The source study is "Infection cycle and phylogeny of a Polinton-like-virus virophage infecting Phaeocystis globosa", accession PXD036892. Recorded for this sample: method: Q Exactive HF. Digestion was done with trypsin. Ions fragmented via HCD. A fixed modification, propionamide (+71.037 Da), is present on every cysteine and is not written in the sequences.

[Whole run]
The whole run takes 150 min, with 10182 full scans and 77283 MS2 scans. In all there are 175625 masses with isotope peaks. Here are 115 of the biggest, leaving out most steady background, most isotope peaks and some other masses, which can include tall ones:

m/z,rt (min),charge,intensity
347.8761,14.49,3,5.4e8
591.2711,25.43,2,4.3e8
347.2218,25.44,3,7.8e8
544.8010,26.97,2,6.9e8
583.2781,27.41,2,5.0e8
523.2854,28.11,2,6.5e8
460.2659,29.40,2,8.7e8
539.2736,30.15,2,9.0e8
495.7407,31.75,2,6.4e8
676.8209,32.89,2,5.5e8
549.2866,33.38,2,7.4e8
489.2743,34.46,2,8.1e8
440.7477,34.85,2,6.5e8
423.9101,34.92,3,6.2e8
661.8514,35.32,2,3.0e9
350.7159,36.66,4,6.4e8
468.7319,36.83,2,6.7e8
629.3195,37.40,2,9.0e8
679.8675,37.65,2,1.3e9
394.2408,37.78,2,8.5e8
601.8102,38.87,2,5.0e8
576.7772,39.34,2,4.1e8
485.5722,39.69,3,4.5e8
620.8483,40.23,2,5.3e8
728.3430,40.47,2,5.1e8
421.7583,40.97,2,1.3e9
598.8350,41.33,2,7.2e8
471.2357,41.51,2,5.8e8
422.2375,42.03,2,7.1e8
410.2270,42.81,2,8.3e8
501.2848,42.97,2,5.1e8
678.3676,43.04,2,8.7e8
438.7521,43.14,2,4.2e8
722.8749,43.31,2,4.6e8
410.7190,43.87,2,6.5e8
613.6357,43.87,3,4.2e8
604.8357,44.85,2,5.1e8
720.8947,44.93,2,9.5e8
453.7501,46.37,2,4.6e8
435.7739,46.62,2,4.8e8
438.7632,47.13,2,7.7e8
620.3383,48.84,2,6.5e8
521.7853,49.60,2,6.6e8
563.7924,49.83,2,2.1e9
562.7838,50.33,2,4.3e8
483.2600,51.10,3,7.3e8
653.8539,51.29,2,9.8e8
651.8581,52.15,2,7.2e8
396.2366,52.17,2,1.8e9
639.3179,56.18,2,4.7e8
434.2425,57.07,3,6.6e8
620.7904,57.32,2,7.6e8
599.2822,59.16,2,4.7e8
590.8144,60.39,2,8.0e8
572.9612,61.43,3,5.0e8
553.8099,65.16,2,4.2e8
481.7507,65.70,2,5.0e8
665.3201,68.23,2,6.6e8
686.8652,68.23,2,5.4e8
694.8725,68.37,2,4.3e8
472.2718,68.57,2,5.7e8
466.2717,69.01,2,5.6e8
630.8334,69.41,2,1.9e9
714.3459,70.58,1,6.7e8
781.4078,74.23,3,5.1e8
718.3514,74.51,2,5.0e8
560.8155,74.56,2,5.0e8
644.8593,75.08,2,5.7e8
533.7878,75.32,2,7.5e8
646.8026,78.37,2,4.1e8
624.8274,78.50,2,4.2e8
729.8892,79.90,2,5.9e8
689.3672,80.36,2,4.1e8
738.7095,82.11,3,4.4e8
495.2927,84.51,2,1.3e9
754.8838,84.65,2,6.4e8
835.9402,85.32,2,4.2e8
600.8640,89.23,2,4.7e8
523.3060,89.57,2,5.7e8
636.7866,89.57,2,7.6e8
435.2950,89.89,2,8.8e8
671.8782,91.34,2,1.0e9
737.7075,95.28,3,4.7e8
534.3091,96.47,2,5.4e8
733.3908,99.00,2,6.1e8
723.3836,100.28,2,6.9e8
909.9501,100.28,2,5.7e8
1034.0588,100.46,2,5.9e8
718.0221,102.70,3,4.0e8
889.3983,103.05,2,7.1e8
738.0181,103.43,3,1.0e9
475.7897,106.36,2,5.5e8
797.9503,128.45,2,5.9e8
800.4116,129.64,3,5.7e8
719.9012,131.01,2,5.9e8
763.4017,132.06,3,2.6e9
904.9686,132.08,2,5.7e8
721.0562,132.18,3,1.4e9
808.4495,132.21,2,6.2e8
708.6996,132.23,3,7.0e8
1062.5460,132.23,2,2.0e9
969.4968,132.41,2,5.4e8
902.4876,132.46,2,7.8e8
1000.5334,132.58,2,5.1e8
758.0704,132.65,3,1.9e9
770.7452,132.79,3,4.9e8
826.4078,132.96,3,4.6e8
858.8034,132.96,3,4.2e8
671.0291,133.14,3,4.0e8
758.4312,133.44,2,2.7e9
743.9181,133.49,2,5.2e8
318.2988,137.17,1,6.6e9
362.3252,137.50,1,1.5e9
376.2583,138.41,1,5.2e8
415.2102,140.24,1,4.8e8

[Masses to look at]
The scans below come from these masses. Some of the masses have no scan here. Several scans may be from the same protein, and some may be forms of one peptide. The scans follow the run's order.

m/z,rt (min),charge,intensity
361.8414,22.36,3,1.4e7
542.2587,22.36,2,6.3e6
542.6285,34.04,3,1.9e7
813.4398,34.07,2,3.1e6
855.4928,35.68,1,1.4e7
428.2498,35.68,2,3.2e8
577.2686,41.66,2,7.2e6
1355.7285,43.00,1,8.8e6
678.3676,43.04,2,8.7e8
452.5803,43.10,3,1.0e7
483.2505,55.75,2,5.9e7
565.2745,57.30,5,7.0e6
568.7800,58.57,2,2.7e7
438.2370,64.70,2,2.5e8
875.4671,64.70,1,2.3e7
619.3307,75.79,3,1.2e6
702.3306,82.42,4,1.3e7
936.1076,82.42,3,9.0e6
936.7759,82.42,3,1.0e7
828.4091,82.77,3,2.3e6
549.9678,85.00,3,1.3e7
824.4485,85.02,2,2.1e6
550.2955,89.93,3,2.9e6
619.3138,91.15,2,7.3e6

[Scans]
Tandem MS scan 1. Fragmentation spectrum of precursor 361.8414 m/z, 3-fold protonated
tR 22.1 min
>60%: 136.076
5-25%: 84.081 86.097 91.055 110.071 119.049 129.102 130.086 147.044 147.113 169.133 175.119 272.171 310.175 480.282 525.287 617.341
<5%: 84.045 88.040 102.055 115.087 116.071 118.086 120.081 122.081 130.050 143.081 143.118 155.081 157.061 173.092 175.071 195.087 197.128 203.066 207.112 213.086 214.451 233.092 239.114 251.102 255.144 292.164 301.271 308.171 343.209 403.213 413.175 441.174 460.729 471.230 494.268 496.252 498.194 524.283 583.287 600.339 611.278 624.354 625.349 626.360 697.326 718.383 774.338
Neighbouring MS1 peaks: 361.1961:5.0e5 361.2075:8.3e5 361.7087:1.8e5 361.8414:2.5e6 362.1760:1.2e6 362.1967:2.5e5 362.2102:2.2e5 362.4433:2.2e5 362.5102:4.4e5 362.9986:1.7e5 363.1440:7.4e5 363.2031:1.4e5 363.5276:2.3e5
ID: YDSTHGLYK
Probability correct: 99%
Protein: Glyceraldehyde-3-phosphate dehydrogenase (PANT1444_LOCUS10261, A0A7S0ELY2, Phaeocystis antarctica)
Labelled peaks:
- y1, 147.113
- y2, 310.175
- y4, 480.282
- y5, 617.341
- y6, 718.383
- y7 2+, 403.213
- y8 2+, 460.729
- b7, 774.338
- y1-H2O, 129.102
- y1-NH3, 130.086
- y2-H2O, 292.164
- a2, 251.102
- int(DS-CO), 175.071
- int(HG), 195.087
- int(DS), 203.066
- int(TH), 239.114
- int(HGL), 308.171
- int(DSTH), 441.174
- imm. K-NH3, 84.081
- imm. L/I, 86.097
- imm. D, 88.040
- imm. H, 110.071
- imm. Y, 136.076

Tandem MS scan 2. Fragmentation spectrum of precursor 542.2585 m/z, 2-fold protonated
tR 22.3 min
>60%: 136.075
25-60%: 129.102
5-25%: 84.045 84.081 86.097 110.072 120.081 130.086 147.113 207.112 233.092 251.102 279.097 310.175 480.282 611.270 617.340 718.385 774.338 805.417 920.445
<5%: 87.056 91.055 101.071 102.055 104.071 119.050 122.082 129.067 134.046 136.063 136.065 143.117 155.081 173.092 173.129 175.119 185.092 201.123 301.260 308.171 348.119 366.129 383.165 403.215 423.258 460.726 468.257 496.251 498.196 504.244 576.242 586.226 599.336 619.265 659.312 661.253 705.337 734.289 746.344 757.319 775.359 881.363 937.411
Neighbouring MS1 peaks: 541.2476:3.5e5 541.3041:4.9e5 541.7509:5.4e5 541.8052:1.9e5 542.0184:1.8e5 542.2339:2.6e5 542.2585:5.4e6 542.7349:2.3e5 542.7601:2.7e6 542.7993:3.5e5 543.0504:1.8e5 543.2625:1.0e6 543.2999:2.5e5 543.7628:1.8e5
The same neutral mass as scan 1, in a different charge state and at about the same time. Recurring here: that scan's b7, y1, y2, y4, y5, y6, y7 2+ and y8 2+.
ID: YDSTHGLYK
Probability correct: 99%
Protein: Glyceraldehyde-3-phosphate dehydrogenase (PANT1444_LOCUS10261, A0A7S0ELY2, Phaeocystis antarctica)
Labelled peaks:
- y1, 147.113
- y2, 310.175
- y3, 423.258
- y4, 480.282
- y5, 617.340
- y6, 718.385
- y7, 805.417
- y7 2+, 403.215
- y8, 920.445
- y8 2+, 460.726
- b2, 279.097
- b3, 366.129
- b6, 661.253
- b7, 774.338
- b8, 937.411
- y1-H2O, 129.102
- y1-NH3, 130.086
- b3-H2O, 348.119
- b5-H2O, 586.226
- a2, 251.102
- a7, 746.344
- int(HGL), 308.171
- int(STHG), 383.165
- imm. K-NH3, 84.081
- imm. L/I, 86.097
- imm. H, 110.072
- imm. Y, 136.075

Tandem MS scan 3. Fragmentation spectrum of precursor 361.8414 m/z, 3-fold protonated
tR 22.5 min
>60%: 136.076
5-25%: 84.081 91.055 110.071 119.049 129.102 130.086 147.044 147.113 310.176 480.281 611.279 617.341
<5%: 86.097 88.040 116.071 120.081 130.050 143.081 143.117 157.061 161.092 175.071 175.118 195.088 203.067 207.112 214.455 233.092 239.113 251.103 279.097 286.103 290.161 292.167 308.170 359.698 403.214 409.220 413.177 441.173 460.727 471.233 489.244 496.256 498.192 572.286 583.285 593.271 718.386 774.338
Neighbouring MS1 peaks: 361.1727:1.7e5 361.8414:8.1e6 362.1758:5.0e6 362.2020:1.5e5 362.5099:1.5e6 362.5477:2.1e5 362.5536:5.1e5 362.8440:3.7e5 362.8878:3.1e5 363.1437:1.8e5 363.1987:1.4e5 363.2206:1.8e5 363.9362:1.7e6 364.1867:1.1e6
The same precursor as scan 1 and at about the same time. Shared peaks include that scan's b7, y1, y2, y4, y5, y6, y7 2+ and y8 2+.
ID: YDSTHGLYK
Probability correct: 99%
Protein: Glyceraldehyde-3-phosphate dehydrogenase (PANT1444_LOCUS10261, A0A7S0ELY2, Phaeocystis antarctica)
Labelled peaks:
- y1, 147.113
- y2, 310.176
- y4, 480.281
- y5, 617.341
- y6, 718.386
- y6 2+, 359.698
- y7 2+, 403.214
- y8 2+, 460.727
- b2, 279.097
- b7, 774.338
- y1-H2O, 129.102
- y1-NH3, 130.086
- y2-H2O, 292.167
- a2, 251.103
- int(DS-CO), 175.071
- int(HG), 195.088
- int(DS), 203.067
- int(TH), 239.113
- int(HGL), 308.170
- int(THGL), 409.220
- int(DSTH), 441.173
- int(HGLY), 471.233
- imm. K-NH3, 84.081
- imm. L/I, 86.097
- imm. D, 88.040
- imm. H, 110.071
- imm. Y, 136.076

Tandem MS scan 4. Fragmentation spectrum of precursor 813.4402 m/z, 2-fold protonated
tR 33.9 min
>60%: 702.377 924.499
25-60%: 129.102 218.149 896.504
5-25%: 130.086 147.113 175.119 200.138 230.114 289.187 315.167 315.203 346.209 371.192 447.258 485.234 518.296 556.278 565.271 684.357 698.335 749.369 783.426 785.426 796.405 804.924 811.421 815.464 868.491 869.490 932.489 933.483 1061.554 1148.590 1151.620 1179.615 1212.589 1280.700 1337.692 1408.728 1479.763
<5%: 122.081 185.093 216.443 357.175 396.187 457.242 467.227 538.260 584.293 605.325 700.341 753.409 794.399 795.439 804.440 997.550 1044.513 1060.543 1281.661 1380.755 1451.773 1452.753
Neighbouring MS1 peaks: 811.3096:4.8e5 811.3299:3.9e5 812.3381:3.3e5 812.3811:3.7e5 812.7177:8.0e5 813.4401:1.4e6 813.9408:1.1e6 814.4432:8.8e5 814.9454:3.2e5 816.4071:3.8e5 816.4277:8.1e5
ID: GGRGAGQNIIPSATGAAK
Probability correct: 99%
Protein: Glyceraldehyde-3-phosphate dehydrogenase (PANT1444_LOCUS10261, A0A7S0ELY2, Phaeocystis antarctica)
Labelled peaks:
- y1, 147.113
- y2, 218.149
- y3, 289.187
- y4, 346.209
- y5, 447.258
- y6, 518.296
- y7, 605.325
- y8, 702.377
- y9, 815.464
- b7, 584.293
- b8, 698.335
- b9, 811.421
- b10, 924.499
- b13, 1179.615
- b15, 1337.692
- b16, 1408.728
- b17, 1479.763
- y1-H2O, 129.102
- y1-NH3, 130.086
- y2-H2O, 200.138
- y8-H2O, 684.357
- y14-H2O, 1280.700
- y14-NH3, 1281.661
- b9-NH3, 794.399
- a9, 783.426
- a10, 896.504
- a13, 1151.620
- a17, 1451.773
- prec-H2O 2+, 804.440
- prec-NH3 2+, 804.924
- int(PS), 185.093
- int(ATG), 230.114
- int(PSAT), 357.175
- int(PSATGA), 485.234

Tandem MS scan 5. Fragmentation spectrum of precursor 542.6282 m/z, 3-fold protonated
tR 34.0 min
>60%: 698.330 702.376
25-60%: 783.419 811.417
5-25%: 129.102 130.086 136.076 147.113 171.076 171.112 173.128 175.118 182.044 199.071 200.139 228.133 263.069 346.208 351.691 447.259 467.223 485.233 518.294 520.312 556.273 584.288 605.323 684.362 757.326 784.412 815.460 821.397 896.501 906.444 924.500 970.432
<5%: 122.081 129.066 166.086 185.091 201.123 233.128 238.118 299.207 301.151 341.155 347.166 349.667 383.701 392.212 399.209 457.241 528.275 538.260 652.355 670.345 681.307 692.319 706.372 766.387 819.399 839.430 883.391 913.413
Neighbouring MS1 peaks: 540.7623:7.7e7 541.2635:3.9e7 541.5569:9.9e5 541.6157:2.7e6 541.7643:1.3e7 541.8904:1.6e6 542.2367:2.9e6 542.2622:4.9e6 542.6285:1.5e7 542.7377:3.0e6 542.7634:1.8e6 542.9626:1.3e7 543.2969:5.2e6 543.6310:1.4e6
Same neutral mass as scan 4, in a different charge state and at about the same time. The peaks in common include that scan's b10, y1, y4, y5, y6, y7, y8 and y9.
ID: GGRGAGQNIIPSATGAAK
Probability correct: 99%
Protein: Glyceraldehyde-3-phosphate dehydrogenase (PANT1444_LOCUS10261, A0A7S0ELY2, Phaeocystis antarctica)
Labelled peaks:
- y1, 147.113
- y4, 346.208
- y5, 447.259
- y6, 518.294
- y7, 605.323
- y8, 702.376
- y8 2+, 351.691
- y9, 815.460
- b5, 399.209
- b7, 584.288
- b8, 698.330
- b8 2+, 349.667
- b9, 811.417
- b10, 924.500
- y1-H2O, 129.102
- y1-NH3, 130.086
- y2-H2O, 200.139
- y2-NH3, 201.123
- y8-H2O, 684.362
- b8-NH3, 681.307
- b8-NH3 2+, 341.155
- a9, 783.419
- a10, 896.501
- int(GA), 129.066
- int(PS), 185.091
- int(NI), 228.133
- int(ATGA), 301.151
- int(PSATGA), 485.233

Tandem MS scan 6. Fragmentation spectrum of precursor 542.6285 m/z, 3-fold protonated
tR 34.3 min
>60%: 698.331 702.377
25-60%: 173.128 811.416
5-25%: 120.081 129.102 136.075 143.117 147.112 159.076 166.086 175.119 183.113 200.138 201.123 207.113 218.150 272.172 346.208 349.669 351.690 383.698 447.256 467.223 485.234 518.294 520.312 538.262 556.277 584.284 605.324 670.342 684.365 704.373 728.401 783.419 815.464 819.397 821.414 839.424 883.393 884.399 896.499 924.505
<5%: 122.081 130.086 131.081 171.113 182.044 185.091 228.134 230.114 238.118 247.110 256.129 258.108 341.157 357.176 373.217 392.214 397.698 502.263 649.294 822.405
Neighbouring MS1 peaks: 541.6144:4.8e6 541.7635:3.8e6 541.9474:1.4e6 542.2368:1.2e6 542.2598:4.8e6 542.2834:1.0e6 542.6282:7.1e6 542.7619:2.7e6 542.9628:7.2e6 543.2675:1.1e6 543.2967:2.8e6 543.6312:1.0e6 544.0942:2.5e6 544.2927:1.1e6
The same precursor as scan 5 and at about the same time. Recurring here: that scan's y1, y4, y5, y6, y7, y8, y8 2+ and y9.
ID: GGRGAGQNIIPSATGAAK
Probability correct: 99%
Protein: Glyceraldehyde-3-phosphate dehydrogenase (PANT1444_LOCUS10261, A0A7S0ELY2, Phaeocystis antarctica)
Labelled peaks:
- y1, 147.112
- y2, 218.150
- y4, 346.208
- y5, 447.256
- y6, 518.294
- y7, 605.324
- y8, 702.377
- y8 2+, 351.690
- y9, 815.464
- b7, 584.284
- b8, 698.331
- b8 2+, 349.669
- b9, 811.416
- b10, 924.505
- y1-H2O, 129.102
- y1-NH3, 130.086
- y2-H2O, 200.138
- y2-NH3, 201.123
- y8-H2O, 684.365
- b8-NH3 2+, 341.157
- b9-NH3 2+, 397.698
- a9, 783.419
- a10, 896.499
- int(SA-CO), 131.081
- int(SA), 159.076
- int(PS), 185.091
- int(NI), 228.134
- int(ATG), 230.114
- int(PSA-H2O), 238.118
- int(PSA), 256.129
- int(PSAT), 357.176
- int(PSATGA), 485.234

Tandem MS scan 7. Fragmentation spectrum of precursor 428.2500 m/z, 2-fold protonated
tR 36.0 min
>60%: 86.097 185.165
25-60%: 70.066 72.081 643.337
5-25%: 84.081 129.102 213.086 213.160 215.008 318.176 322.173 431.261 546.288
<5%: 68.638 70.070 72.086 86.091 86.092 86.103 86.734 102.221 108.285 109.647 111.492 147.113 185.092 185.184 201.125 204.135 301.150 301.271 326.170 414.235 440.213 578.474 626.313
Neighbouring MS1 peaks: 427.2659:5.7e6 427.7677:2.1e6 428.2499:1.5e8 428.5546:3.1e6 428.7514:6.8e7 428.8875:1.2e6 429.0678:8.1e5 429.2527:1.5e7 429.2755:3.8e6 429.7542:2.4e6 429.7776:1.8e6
ID: VIPDLNGK
Probability correct: 99%
Protein: Glyceraldehyde-3-phosphate dehydrogenase (PANT1444_LOCUS10261, A0A7S0ELY2, Phaeocystis antarctica)
Labelled peaks:
- y1, 147.113
- y2, 204.135
- y3, 318.176
- y4, 431.261
- y5, 546.288
- y6, 643.337
- y6 2+, 322.173
- b2, 213.160
- y1-H2O, 129.102
- y3-NH3, 301.150
- y4-NH3, 414.235
- y6-NH3, 626.313
- a2, 185.165
- int(PD-CO), 185.092
- int(PD), 213.086
- int(IPD), 326.170
- int(PDLN), 440.213
- imm. P, 70.066
- imm. V, 72.081
- imm. K-NH3, 84.081
- imm. L/I, 86.097

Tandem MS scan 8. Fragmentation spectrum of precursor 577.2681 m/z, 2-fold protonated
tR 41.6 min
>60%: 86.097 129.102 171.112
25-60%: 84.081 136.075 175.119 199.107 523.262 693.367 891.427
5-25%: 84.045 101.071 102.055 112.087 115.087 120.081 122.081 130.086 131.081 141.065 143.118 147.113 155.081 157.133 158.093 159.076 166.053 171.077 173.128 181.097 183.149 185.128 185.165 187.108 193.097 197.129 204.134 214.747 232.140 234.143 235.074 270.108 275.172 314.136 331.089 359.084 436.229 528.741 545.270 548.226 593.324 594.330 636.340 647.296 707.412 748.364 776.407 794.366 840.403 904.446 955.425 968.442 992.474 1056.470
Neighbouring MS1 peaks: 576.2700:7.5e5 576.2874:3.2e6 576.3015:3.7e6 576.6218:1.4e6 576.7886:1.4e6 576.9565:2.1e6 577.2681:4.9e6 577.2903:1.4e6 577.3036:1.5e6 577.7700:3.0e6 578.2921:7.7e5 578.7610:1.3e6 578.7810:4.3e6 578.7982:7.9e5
ID: PTN[+0.9840]M[+15.9949]GISGFGR
Probability correct: 99%
Protein: Glyceraldehyde-3-phosphate dehydrogenase (PANT1444_LOCUS10261, A0A7S0ELY2, Phaeocystis antarctica)
Labelled peaks:
- y1, 175.119
- y2, 232.140
- y4, 436.229
- y5, 523.262
- y6, 636.340
- y7, 693.367
- y8, 840.403
- y9, 955.425
- y10, 1056.470
- y10 2+, 528.741
- b2, 199.107
- b3, 314.136
- y1-NH3, 158.093
- y8-CH4SO, 776.407
- y9-CH4SO, 891.427
- y10-CH4SO, 992.474
- b2-H2O, 181.097
- a2, 171.112
- prec-CH4SO 2+, 545.270
- imm. L/I, 86.097
- imm. R-NH3, 112.087
- imm. F, 120.081

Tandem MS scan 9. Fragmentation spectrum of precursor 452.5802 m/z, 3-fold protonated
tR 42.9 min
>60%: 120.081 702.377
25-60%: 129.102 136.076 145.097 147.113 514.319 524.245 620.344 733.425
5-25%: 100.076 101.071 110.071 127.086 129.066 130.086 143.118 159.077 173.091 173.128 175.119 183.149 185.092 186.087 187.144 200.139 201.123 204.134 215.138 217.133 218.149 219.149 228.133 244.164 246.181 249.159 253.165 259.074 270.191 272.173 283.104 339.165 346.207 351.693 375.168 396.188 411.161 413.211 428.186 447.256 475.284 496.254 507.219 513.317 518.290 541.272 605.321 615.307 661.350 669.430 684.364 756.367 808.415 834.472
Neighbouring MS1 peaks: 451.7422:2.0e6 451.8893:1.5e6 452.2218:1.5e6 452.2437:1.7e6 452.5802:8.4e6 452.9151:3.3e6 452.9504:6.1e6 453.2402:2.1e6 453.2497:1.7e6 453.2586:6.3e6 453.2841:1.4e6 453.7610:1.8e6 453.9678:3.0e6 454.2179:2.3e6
Relative to scan 5, the neutral mass is about 270.14 Da lighter. The peaks in common include scan 5's y1, y4, y5, y6, y7, y8 and y8 2+. Shifted by that mass: scan 5's b5 to 129.066 (b2 here), b8 to 428.186 (b5 here), b9 to 541.272 (b6 here).
ID: GAGQNIIPSATGAAK
Probability correct: 99%
Protein: Glyceraldehyde-3-phosphate dehydrogenase (PANT1444_LOCUS10261, A0A7S0ELY2, Phaeocystis antarctica)
Labelled peaks:
- y1, 147.113
- y2, 218.149
- y3 2+, 145.097
- y4, 346.207
- y5, 447.256
- y6, 518.290
- y7, 605.321
- y8, 702.377
- y8 2+, 351.693
- b2, 129.066
- b3, 186.087
- b5, 428.186
- b6, 541.272
- y1-H2O, 129.102
- y1-NH3, 130.086
- y2-H2O, 200.139
- y2-NH3, 201.123
- y8-H2O, 684.364
- b5-NH3, 411.161
- b6-NH3, 524.245
- a2, 101.071
- int(GQNI), 413.211

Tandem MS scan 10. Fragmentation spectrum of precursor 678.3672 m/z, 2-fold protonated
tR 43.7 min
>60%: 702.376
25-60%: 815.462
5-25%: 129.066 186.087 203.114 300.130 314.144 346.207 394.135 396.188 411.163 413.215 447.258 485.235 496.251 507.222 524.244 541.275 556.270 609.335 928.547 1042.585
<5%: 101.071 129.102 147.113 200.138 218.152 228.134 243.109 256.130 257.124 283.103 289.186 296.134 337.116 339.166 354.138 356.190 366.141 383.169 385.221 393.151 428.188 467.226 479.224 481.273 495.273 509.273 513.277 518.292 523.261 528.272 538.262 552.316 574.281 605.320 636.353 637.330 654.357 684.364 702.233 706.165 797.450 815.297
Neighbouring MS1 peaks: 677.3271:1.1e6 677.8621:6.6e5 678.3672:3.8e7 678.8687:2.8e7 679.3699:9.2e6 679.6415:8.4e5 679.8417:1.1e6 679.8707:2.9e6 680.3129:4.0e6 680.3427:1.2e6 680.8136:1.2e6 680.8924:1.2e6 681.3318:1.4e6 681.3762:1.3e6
Same neutral mass as scan 9, at another charge. The peaks in common include that scan's b6, y1, y2, y4, y5, y6, y7 and y8.
ID: GAGQNIIPSATGAAK
Probability correct: 99%
Protein: Glyceraldehyde-3-phosphate dehydrogenase (PANT1444_LOCUS10261, A0A7S0ELY2, Phaeocystis antarctica)
Labelled peaks:
- y1, 147.113
- y2, 218.152
- y3, 289.186
- y4, 346.207
- y5, 447.258
- y6, 518.292
- y7, 605.320
- y8, 702.376
- y9, 815.462
- y10, 928.547
- y11, 1042.585
- b2, 129.066
- b3, 186.087
- b4, 314.144
- b5, 428.188
- b6, 541.275
- b7, 654.357
- y1-H2O, 129.102
- y2-H2O, 200.138
- y8-H2O, 684.364
- y9-H2O, 797.450
- y11-NH3 2+, 513.277
- b4-H2O, 296.134
- b5-NH3, 411.163
- b6-H2O, 523.261
- b6-NH3, 524.244
- b7-H2O, 636.353
- b7-NH3, 637.330
- a2, 101.071
- int(NI), 228.134
- int(QN), 243.109
- int(PSA), 256.130
- int(AGQ), 257.124
- int(GQN), 300.130
- int(QNI), 356.190
- int(GQNI), 413.215
- int(PSATGA), 485.235

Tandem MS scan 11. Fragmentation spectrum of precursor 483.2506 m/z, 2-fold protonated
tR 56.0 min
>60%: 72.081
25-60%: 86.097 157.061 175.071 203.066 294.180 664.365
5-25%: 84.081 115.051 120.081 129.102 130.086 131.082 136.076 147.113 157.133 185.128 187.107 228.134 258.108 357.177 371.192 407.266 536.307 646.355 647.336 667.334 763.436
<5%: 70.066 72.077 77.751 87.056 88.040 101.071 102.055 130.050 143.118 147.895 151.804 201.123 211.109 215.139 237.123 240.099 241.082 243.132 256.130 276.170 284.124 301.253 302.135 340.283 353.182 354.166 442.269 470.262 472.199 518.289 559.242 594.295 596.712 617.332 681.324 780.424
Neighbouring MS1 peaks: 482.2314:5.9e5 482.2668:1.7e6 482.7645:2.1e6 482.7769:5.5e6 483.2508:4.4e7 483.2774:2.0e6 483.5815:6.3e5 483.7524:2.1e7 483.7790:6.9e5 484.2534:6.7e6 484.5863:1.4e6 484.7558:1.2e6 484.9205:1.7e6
ID: EQVLSDFK
Probability correct: 50%
Other candidates: other - 50%
Protein: Helicase C-terminal domain-containing protein (PANT1444_LOCUS19030, A0A7S0I0R0, Phaeocystis antarctica), if the peptide is right
Labelled peaks:
- y1, 147.113
- y2, 294.180
- b2, 258.108
- b3, 357.177
- b4, 470.262
- y1-H2O, 129.102
- y1-NH3, 130.086
- y2-H2O, 276.170
- b2-H2O, 240.099
- b2-NH3, 241.082
- a1, 102.055
- a4, 442.269
- imm. V, 72.081
- imm. K-NH3, 84.081
- imm. L/I, 86.097
- imm. D, 88.040
- imm. Q, 101.071
- imm. F, 120.081

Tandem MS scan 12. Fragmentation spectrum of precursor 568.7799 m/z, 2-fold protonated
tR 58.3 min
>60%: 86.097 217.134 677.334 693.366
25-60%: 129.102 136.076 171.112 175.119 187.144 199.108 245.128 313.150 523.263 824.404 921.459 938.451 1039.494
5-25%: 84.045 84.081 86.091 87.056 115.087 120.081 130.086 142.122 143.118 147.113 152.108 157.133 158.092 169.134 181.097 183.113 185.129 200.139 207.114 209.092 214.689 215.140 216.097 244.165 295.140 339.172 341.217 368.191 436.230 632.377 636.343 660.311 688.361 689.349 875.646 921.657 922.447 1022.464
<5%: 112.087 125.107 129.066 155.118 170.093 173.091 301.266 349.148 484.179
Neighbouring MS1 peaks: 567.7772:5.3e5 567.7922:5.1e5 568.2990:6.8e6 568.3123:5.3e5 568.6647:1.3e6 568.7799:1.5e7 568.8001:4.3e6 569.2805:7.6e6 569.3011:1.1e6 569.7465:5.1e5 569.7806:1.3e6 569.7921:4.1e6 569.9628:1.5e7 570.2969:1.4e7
Compared with scan 8, the neutral mass is about 16.98 Da lighter. The peaks in common include scan 8's b2, y1, y4, y5, y6 and y7. Moved by the same mass: scan 8's y9 to 938.451, y10 to 1039.494.
ID: PTNMGISGFGR
Probability correct: 99%
Protein: Glyceraldehyde-3-phosphate dehydrogenase (PANT1444_LOCUS10261, A0A7S0ELY2, Phaeocystis antarctica)
Labelled peaks:
- y1, 175.119
- y4, 436.230
- y5, 523.263
- y6, 636.343
- y7, 693.366
- y8, 824.404
- y9, 938.451
- y10, 1039.494
- b2, 199.108
- b3, 313.150
- y1-NH3, 158.092
- y10-NH3, 1022.464
- b2-H2O, 181.097
- b3-H2O, 295.140
- b5-NH3, 484.179
- a2, 171.112
- int(TN), 216.097
- int(SGFG), 349.148
- imm. L/I, 86.097
- imm. N, 87.056
- imm. R-NH3, 112.087
- imm. F, 120.081

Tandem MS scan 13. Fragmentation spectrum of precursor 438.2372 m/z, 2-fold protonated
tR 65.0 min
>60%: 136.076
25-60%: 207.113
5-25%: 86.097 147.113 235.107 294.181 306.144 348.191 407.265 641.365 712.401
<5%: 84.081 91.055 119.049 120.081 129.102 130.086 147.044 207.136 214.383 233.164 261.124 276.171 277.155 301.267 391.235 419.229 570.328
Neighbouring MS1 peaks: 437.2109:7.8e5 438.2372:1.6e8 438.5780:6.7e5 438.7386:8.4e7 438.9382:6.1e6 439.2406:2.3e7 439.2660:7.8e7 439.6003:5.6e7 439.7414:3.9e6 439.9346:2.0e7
ID: YAAYLFK
Probability correct: 99%
Protein: Glyceraldehyde-3-phosphate dehydrogenase (PANT1444_LOCUS10261, A0A7S0ELY2, Phaeocystis antarctica)
Labelled peaks:
- y1, 147.113
- y2, 294.181
- y3, 407.265
- y4, 570.328
- y5, 641.365
- y6, 712.401
- b2, 235.107
- b3, 306.144
- y1-H2O, 129.102
- y1-NH3, 130.086
- y2-H2O, 276.171
- y2-NH3, 277.155
- y6-NH3 2+, 348.191
- a2, 207.113
- int(AAYL), 419.229
- imm. K-NH3, 84.081
- imm. L/I, 86.097
- imm. F, 120.081
- imm. Y, 136.076

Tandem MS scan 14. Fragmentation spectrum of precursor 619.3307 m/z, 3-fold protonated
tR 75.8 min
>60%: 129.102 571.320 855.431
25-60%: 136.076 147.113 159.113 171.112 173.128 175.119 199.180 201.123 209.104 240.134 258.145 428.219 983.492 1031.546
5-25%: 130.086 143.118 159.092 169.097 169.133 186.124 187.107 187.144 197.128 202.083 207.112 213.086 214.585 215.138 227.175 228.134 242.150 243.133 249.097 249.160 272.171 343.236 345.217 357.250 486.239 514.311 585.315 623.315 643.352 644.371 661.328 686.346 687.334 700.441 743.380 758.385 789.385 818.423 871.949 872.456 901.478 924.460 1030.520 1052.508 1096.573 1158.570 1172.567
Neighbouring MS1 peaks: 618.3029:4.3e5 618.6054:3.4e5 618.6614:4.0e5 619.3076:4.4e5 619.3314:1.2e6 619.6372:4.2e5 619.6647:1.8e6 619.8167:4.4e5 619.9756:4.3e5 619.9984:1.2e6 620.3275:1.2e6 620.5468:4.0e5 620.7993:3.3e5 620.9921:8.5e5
ID: IGSLLDVQESKDPEGLR
Probability correct: 99%
Protein: Mago nashi (PANT1444_LOCUS4193, A0A7S0E6J8, Phaeocystis antarctica)
Labelled peaks:
- y1, 175.119
- y5, 571.320
- y6, 686.346
- y8, 901.478
- y9, 1030.520
- y10, 1158.570
- y13 2+, 743.380
- y16 2+, 871.949
- b2, 171.112
- b3, 258.145
- b3-H2O, 240.134
- a2, 143.118
- y16 2+ 13C, 872.456

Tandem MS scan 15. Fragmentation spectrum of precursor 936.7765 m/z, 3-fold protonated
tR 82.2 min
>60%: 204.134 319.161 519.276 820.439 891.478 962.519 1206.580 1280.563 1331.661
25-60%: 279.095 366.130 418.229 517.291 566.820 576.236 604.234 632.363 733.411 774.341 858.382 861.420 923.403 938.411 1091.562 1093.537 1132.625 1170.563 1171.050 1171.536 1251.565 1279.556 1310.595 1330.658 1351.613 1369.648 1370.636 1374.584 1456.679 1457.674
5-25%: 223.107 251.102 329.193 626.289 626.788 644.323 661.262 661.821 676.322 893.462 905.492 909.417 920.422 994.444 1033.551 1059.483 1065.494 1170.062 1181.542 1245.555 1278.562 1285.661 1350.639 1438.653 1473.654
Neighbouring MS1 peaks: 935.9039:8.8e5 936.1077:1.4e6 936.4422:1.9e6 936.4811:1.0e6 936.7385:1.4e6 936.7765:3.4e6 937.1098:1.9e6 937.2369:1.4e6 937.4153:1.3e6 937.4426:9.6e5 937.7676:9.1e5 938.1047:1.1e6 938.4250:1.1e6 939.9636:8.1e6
ID: YDSTHGLYKGDVTFDEASSTLTVDGK with an M+2 precursor
Probability correct: 98%
Protein: Glyceraldehyde-3-phosphate dehydrogenase (PANT1444_LOCUS10261, A0A7S0ELY2, Phaeocystis antarctica)
Labelled peaks:
- y2, 204.134
- y3, 319.161
- y4, 418.229
- y5, 519.276
- y6, 632.363
- y7, 733.411
- y8, 820.439
- y13, 1369.648
- y22 2+, 1170.563
- b2, 279.095
- b3, 366.130
- b5, 604.234
- b6, 661.262
- b7, 774.341
- b9, 1065.494
- y13-H2O 2+, 676.322
- y21-NH3 2+, 1093.537
- a2, 251.102

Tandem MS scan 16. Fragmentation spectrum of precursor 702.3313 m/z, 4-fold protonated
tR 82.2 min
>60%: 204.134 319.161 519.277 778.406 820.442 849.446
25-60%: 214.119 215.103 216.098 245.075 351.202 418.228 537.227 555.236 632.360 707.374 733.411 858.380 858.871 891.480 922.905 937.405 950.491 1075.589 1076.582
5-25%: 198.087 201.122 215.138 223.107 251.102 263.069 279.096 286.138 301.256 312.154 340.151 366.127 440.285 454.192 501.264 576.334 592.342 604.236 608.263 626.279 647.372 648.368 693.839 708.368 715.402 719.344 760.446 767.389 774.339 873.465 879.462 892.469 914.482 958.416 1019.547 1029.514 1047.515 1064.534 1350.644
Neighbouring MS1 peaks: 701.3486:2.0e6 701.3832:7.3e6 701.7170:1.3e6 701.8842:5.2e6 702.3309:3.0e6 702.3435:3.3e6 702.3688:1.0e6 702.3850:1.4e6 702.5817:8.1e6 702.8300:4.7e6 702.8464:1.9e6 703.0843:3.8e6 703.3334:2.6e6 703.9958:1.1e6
Compared with scan 2, this peptide measures about 1722.79 Da heavier. Shared peaks include that scan's b2, b3, b7 and b8.
ID: YDSTHGLYKGDVTFDEASSTLTVDGK
Probability correct: 75%
Other candidates: YDSTHGLYKGDVTFDESASTLTVDGK - 25%
Protein: Glyceraldehyde-3-phosphate dehydrogenase (PANT1444_LOCUS10261, A0A7S0ELY2, Phaeocystis antarctica), if the peptide is right
Labelled peaks (best match):
- y2, 204.134
- y3, 319.161
- y4, 418.228
- y5, 519.277
- y6, 632.360
- y7, 733.411
- y8, 820.442
- b2, 279.096
- b3, 366.127
- b5, 604.236
- b7, 774.339
- b8, 937.405
- y5-H2O, 501.264
- y7-H2O, 715.402
- y20-H2O 2+, 1064.534
- a2, 251.102

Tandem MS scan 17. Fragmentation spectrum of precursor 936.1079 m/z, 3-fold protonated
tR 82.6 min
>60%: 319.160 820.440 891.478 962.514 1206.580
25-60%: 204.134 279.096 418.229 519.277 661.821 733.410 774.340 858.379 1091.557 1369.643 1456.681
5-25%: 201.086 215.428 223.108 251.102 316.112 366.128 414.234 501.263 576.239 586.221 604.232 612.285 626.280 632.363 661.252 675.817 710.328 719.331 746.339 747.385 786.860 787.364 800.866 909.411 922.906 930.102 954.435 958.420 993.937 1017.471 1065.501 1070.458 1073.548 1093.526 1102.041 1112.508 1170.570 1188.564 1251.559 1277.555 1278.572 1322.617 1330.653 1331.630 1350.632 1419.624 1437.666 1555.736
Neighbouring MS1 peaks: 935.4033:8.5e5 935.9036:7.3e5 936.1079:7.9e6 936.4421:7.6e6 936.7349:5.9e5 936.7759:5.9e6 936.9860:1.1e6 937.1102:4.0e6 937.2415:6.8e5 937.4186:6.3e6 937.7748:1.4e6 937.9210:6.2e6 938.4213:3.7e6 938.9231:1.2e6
Against scan 2, this peptide measures about 1722.80 Da heavier. The peaks in common include scan 2's b2, b3, b6 and b7.
ID: YDSTHGLYKGDVTFDEASSTLTVDGK
Probability correct: 75%
Other candidates: YDSTHGLYKGDVTFDESASTLTVDGK - 25%
Protein: Glyceraldehyde-3-phosphate dehydrogenase (PANT1444_LOCUS10261, A0A7S0ELY2, Phaeocystis antarctica), if the peptide is right
Labelled peaks (best match):
- y2, 204.134
- y3, 319.160
- y4, 418.229
- y5, 519.277
- y6, 632.363
- y7, 733.410
- y8, 820.440
- y13, 1369.643
- y21 2+, 1102.041
- y22 2+, 1170.570
- b2, 279.096
- b3, 366.128
- b5, 604.232
- b6, 661.252
- b7, 774.340
- b9, 1065.501
- b13, 1437.666
- b13 2+, 719.331
- b18 2+, 993.937
- y5-H2O, 501.263
- y21-NH3 2+, 1093.526
- b5-H2O, 586.221
- b13-H2O 2+, 710.328
- a2, 251.102
- a5, 576.239
- prec-H2O 3+, 930.102
- int(EA), 201.086
- int(DEA), 316.112

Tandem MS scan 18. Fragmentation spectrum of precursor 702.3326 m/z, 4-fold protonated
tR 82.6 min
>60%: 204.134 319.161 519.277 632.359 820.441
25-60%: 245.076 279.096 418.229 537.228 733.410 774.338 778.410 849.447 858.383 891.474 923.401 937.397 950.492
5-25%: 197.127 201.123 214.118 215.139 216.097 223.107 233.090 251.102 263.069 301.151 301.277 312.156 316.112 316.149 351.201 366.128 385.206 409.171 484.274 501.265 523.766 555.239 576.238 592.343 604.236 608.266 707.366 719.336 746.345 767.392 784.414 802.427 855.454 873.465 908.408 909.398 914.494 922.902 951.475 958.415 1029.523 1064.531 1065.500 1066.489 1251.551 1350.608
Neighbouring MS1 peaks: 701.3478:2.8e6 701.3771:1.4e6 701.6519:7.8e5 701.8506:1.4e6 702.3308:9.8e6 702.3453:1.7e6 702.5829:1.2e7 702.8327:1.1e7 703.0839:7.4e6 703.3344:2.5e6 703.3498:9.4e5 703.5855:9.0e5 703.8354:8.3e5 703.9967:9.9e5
Relative to scan 2, the neutral mass is about 1722.80 Da heavier. Recurring here: that scan's b2, b3, b7 and b8.
ID: YDSTHGLYKGDVTFDEASSTLTVDGK
Probability correct: 70%
Other candidates: YDSTHGLYKGDVTFDESASTLTVDGK - 30%
Protein: Glyceraldehyde-3-phosphate dehydrogenase (PANT1444_LOCUS10261, A0A7S0ELY2, Phaeocystis antarctica), if the peptide is right
Labelled peaks (best match):
- y2, 204.134
- y3, 319.161
- y4, 418.229
- y5, 519.277
- y6, 632.359
- y7, 733.410
- y8, 820.441
- b2, 279.096
- b3, 366.128
- b5, 604.236
- b7, 774.338
- b8, 937.397
- b9, 1065.500
- b13 2+, 719.336
- y3-H2O, 301.151
- y5-H2O, 501.265
- y8-H2O, 802.427
- y20-H2O 2+, 1064.531
- a2, 251.102
- a5, 576.238
- a7, 746.345
- int(TL-H2O), 197.127
- int(VT), 201.123
- int(TL), 215.139
- int(DE), 245.076
- int(DEA), 316.112
- int(DVT), 316.149

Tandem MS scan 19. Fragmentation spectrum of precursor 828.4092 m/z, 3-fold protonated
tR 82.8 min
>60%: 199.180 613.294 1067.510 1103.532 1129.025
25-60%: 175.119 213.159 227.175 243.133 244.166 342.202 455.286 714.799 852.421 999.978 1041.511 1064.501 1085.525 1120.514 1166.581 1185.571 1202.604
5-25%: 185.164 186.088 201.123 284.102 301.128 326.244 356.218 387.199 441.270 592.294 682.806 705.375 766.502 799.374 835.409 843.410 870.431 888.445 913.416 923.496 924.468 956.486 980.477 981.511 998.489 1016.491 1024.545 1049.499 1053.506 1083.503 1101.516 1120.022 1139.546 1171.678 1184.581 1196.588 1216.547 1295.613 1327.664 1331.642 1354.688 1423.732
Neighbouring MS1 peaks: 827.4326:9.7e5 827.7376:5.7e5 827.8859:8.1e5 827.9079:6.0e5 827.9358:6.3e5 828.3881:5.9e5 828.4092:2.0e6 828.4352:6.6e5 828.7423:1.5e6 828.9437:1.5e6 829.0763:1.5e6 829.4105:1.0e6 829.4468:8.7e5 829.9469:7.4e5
ID: unknown

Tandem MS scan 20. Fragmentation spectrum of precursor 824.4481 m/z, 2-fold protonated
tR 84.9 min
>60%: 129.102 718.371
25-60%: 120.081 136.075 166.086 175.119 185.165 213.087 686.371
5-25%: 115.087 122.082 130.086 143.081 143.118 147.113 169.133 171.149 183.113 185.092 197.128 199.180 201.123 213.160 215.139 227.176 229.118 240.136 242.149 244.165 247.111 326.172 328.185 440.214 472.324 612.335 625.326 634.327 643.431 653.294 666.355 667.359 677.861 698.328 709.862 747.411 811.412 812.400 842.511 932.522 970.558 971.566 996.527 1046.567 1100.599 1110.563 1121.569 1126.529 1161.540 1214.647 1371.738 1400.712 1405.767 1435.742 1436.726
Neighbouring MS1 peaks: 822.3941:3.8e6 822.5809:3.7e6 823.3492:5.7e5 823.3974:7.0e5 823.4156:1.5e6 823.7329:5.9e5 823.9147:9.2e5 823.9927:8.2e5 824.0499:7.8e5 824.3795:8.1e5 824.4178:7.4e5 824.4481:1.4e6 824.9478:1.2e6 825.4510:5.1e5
Relative to scan 7, this peptide measures about 792.40 Da heavier. The peaks in common include scan 7's b2. Shifted by that mass, divided by the ion's charge: that scan's y2 to 996.527 (y9 here), y3 to 1110.563 (y10 here), y6 to 1435.742 (y13 here), y6 2+ to 718.371 (y13 2+ here).
ID: VIPDLNGKLTGM[+15.9949]AFR
Probability correct: 99%
Protein: Glyceraldehyde-3-phosphate dehydrogenase (PANT1444_LOCUS10261, A0A7S0ELY2, Phaeocystis antarctica)
Labelled peaks:
- y1, 175.119
- y6, 698.328
- y7, 811.412
- y9, 996.527
- y10, 1110.563
- y11 2+, 612.335
- y13, 1435.742
- y13 2+, 718.371
- b2, 213.160
- y6-CH4SO, 634.327
- y7-CH4SO, 747.411
- y10-CH4SO, 1046.567
- y13-CH4SO, 1371.738
- y13-CH4SO 2+, 686.371
- y13-NH3 2+, 709.862
- a2, 185.165
- int(IPD), 326.172
- int(PDLN), 440.214
- int(PDLNGK), 625.326
- imm. F, 120.081

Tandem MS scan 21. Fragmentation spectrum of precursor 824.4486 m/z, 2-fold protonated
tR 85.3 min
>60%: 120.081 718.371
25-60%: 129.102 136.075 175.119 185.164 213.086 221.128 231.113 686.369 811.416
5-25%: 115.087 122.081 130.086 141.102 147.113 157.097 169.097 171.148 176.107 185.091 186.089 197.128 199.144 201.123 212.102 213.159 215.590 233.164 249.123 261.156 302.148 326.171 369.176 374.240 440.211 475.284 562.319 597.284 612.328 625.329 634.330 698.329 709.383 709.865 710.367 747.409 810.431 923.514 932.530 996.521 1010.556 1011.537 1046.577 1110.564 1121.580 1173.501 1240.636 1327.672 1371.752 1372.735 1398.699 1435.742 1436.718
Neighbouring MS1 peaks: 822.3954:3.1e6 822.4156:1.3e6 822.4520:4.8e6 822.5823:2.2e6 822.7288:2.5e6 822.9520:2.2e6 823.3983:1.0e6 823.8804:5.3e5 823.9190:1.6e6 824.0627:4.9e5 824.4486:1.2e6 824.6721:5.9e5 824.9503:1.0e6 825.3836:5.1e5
Same precursor as scan 20 and at about the same time. Shared peaks include that scan's y1, y6, y7, y9, y10, y11 2+, y13 and y13 2+.
ID: VIPDLNGKLTGM[+15.9949]AFR
Probability correct: 99%
Protein: Glyceraldehyde-3-phosphate dehydrogenase (PANT1444_LOCUS10261, A0A7S0ELY2, Phaeocystis antarctica)
Labelled peaks:
- y1, 175.119
- y5, 597.284
- y6, 698.329
- y7, 811.416
- y9, 996.521
- y10, 1110.564
- y11 2+, 612.328
- y13, 1435.742
- y13 2+, 718.371
- b2, 213.159
- b7, 709.383
- y6-CH4SO, 634.330
- y7-CH4SO, 747.409
- y9-CH4SO, 932.530
- y10-CH4SO, 1046.577
- y13-CH4SO 2+, 686.369
- y13-NH3 2+, 709.865
- a2, 185.164
- int(IPD), 326.171
- int(PDLN), 440.211
- int(PDLNGK), 625.329
- imm. F, 120.081
- y13-NH3 2+ 13C, 710.367

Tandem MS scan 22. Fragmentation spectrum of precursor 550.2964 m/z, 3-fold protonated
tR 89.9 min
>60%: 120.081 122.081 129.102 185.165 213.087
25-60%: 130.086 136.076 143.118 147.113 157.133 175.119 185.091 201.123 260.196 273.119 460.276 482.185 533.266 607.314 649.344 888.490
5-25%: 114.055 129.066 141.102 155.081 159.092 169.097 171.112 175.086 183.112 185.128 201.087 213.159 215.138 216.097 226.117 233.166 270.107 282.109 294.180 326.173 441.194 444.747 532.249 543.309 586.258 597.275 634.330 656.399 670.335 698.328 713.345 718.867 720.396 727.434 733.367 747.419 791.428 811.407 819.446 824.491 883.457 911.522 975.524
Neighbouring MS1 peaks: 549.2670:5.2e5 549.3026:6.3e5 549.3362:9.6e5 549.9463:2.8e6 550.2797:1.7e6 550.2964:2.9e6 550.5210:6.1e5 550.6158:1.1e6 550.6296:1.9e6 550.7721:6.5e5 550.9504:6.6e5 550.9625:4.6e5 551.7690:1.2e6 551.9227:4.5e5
Against scan 21, this peptide measures about 0.98 Da heavier. The peaks in common include scan 21's b2, y1, y5, y6 and y7. Moved by the same mass, divided by the ion's charge: that scan's y13 2+ to 718.867.
ID: VIPDLN[+0.9840]GKLTGM[+15.9949]AFR
Probability correct: 65%
Other candidates: other - 35%
Protein: Glyceraldehyde-3-phosphate dehydrogenase (PANT1444_LOCUS10261, A0A7S0ELY2, Phaeocystis antarctica), if the peptide is right
Labelled peaks:
- y1, 175.119
- y5, 597.275
- y6, 698.328
- y7, 811.407
- y12 2+, 670.335
- y13 2+, 718.867
- b2, 213.159
- y6-CH4SO, 634.330
- a2, 185.165
- imm. F, 120.081

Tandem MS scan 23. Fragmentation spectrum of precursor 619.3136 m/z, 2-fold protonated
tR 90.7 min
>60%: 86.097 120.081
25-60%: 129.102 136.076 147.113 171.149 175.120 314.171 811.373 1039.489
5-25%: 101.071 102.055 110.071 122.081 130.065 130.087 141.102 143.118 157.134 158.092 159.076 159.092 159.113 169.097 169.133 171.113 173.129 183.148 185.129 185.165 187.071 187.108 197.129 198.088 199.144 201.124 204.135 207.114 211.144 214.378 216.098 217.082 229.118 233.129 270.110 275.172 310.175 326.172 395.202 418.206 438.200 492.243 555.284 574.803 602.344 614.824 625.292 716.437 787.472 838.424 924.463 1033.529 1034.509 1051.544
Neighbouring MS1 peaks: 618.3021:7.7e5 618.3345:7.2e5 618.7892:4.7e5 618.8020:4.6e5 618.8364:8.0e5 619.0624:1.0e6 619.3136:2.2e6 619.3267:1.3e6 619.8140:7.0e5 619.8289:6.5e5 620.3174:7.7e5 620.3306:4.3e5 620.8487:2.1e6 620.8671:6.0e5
ID: VVDIWTEYGR
Probability correct: 90%
Protein: Diacylglycerol glucosyltransferase N-terminal domain-containing protein (PANT1444_LOCUS1249, A0A7S0DXP8, Phaeocystis antarctica)
Labelled peaks:
- y1, 175.120
- y3, 395.202
- y5, 625.292
- y6, 811.373
- y7, 924.463
- y8, 1039.489
- b2, 199.144
- b3, 314.171
- y1-NH3, 158.092
- a2, 171.149
- int(DI-CO), 201.124
- int(DI), 229.118
- imm. L/I, 86.097
- imm. E, 102.055
- imm. Y, 136.076
- imm. W, 159.092

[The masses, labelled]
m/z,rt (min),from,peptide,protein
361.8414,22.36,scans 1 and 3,YDSTHGLYK,Glyceraldehyde-3-phosphate dehydrogenase (A0A7S0ELY2)
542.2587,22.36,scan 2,YDSTHGLYK,Glyceraldehyde-3-phosphate dehydrogenase (A0A7S0ELY2)
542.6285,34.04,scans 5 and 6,GGRGAGQNIIPSATGAAK,Glyceraldehyde-3-phosphate dehydrogenase (A0A7S0ELY2)
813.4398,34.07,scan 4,GGRGAGQNIIPSATGAAK,Glyceraldehyde-3-phosphate dehydrogenase (A0A7S0ELY2)
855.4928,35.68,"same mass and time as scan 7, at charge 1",VIPDLNGK,Glyceraldehyde-3-phosphate dehydrogenase (A0A7S0ELY2)
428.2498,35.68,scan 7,VIPDLNGK,Glyceraldehyde-3-phosphate dehydrogenase (A0A7S0ELY2)
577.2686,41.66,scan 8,PTN[+0.9840]M[+15.9949]GISGFGR,Glyceraldehyde-3-phosphate dehydrogenase (A0A7S0ELY2)
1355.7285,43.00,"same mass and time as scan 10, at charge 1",GAGQNIIPSATGAAK,Glyceraldehyde-3-phosphate dehydrogenase (A0A7S0ELY2)
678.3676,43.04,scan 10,GAGQNIIPSATGAAK,Glyceraldehyde-3-phosphate dehydrogenase (A0A7S0ELY2)
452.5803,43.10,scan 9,GAGQNIIPSATGAAK,Glyceraldehyde-3-phosphate dehydrogenase (A0A7S0ELY2)
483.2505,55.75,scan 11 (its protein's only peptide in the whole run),EQVLSDFK (uncertain),"Helicase C-terminal domain-containing protein (A0A7S0I0R0), if the peptide is right (rests on one peptide)"
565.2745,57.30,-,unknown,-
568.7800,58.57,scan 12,PTNMGISGFGR,Glyceraldehyde-3-phosphate dehydrogenase (A0A7S0ELY2)
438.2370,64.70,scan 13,YAAYLFK,Glyceraldehyde-3-phosphate dehydrogenase (A0A7S0ELY2)
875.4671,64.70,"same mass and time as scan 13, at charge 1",YAAYLFK,Glyceraldehyde-3-phosphate dehydrogenase (A0A7S0ELY2)
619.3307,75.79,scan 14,IGSLLDVQESKDPEGLR,Mago nashi (A0A7S0E6J8)
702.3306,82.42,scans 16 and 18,YDSTHGLYKGDVTFDEASSTLTVDGK (uncertain),"Glyceraldehyde-3-phosphate dehydrogenase (A0A7S0ELY2), if the peptide is right"
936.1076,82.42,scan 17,YDSTHGLYKGDVTFDEASSTLTVDGK (uncertain),"Glyceraldehyde-3-phosphate dehydrogenase (A0A7S0ELY2), if the peptide is right"
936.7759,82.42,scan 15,YDSTHGLYKGDVTFDEASSTLTVDGK with an M+2 precursor,Glyceraldehyde-3-phosphate dehydrogenase (A0A7S0ELY2)
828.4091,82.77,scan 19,unknown,-
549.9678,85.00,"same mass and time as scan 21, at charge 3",VIPDLNGKLTGM[+15.9949]AFR,Glyceraldehyde-3-phosphate dehydrogenase (A0A7S0ELY2)
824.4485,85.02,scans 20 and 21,VIPDLNGKLTGM[+15.9949]AFR,Glyceraldehyde-3-phosphate dehydrogenase (A0A7S0ELY2)
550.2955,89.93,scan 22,VIPDLN[+0.9840]GKLTGM[+15.9949]AFR (uncertain),"Glyceraldehyde-3-phosphate dehydrogenase (A0A7S0ELY2), if the peptide is right"
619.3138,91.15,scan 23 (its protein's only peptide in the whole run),VVDIWTEYGR,Diacylglycerol glucosyltransferase N-terminal domain-containing protein (A0A7S0DXP8) (rests on one peptide)

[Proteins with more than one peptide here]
- Scans 1, 2, 3, 4, 5, 6, 7, 8, 9, 10, 12, 13, 15, 20 and 21: 8 peptides of Glyceraldehyde-3-phosphate dehydrogenase (PANT1444_LOCUS10261, A0A7S0ELY2, Phaeocystis antarctica). These scans cover residues 2-12, 42-74, 200-217 and 222-236 of its 339 residues. Scans 16, 17, 18 and 22 may belong here too.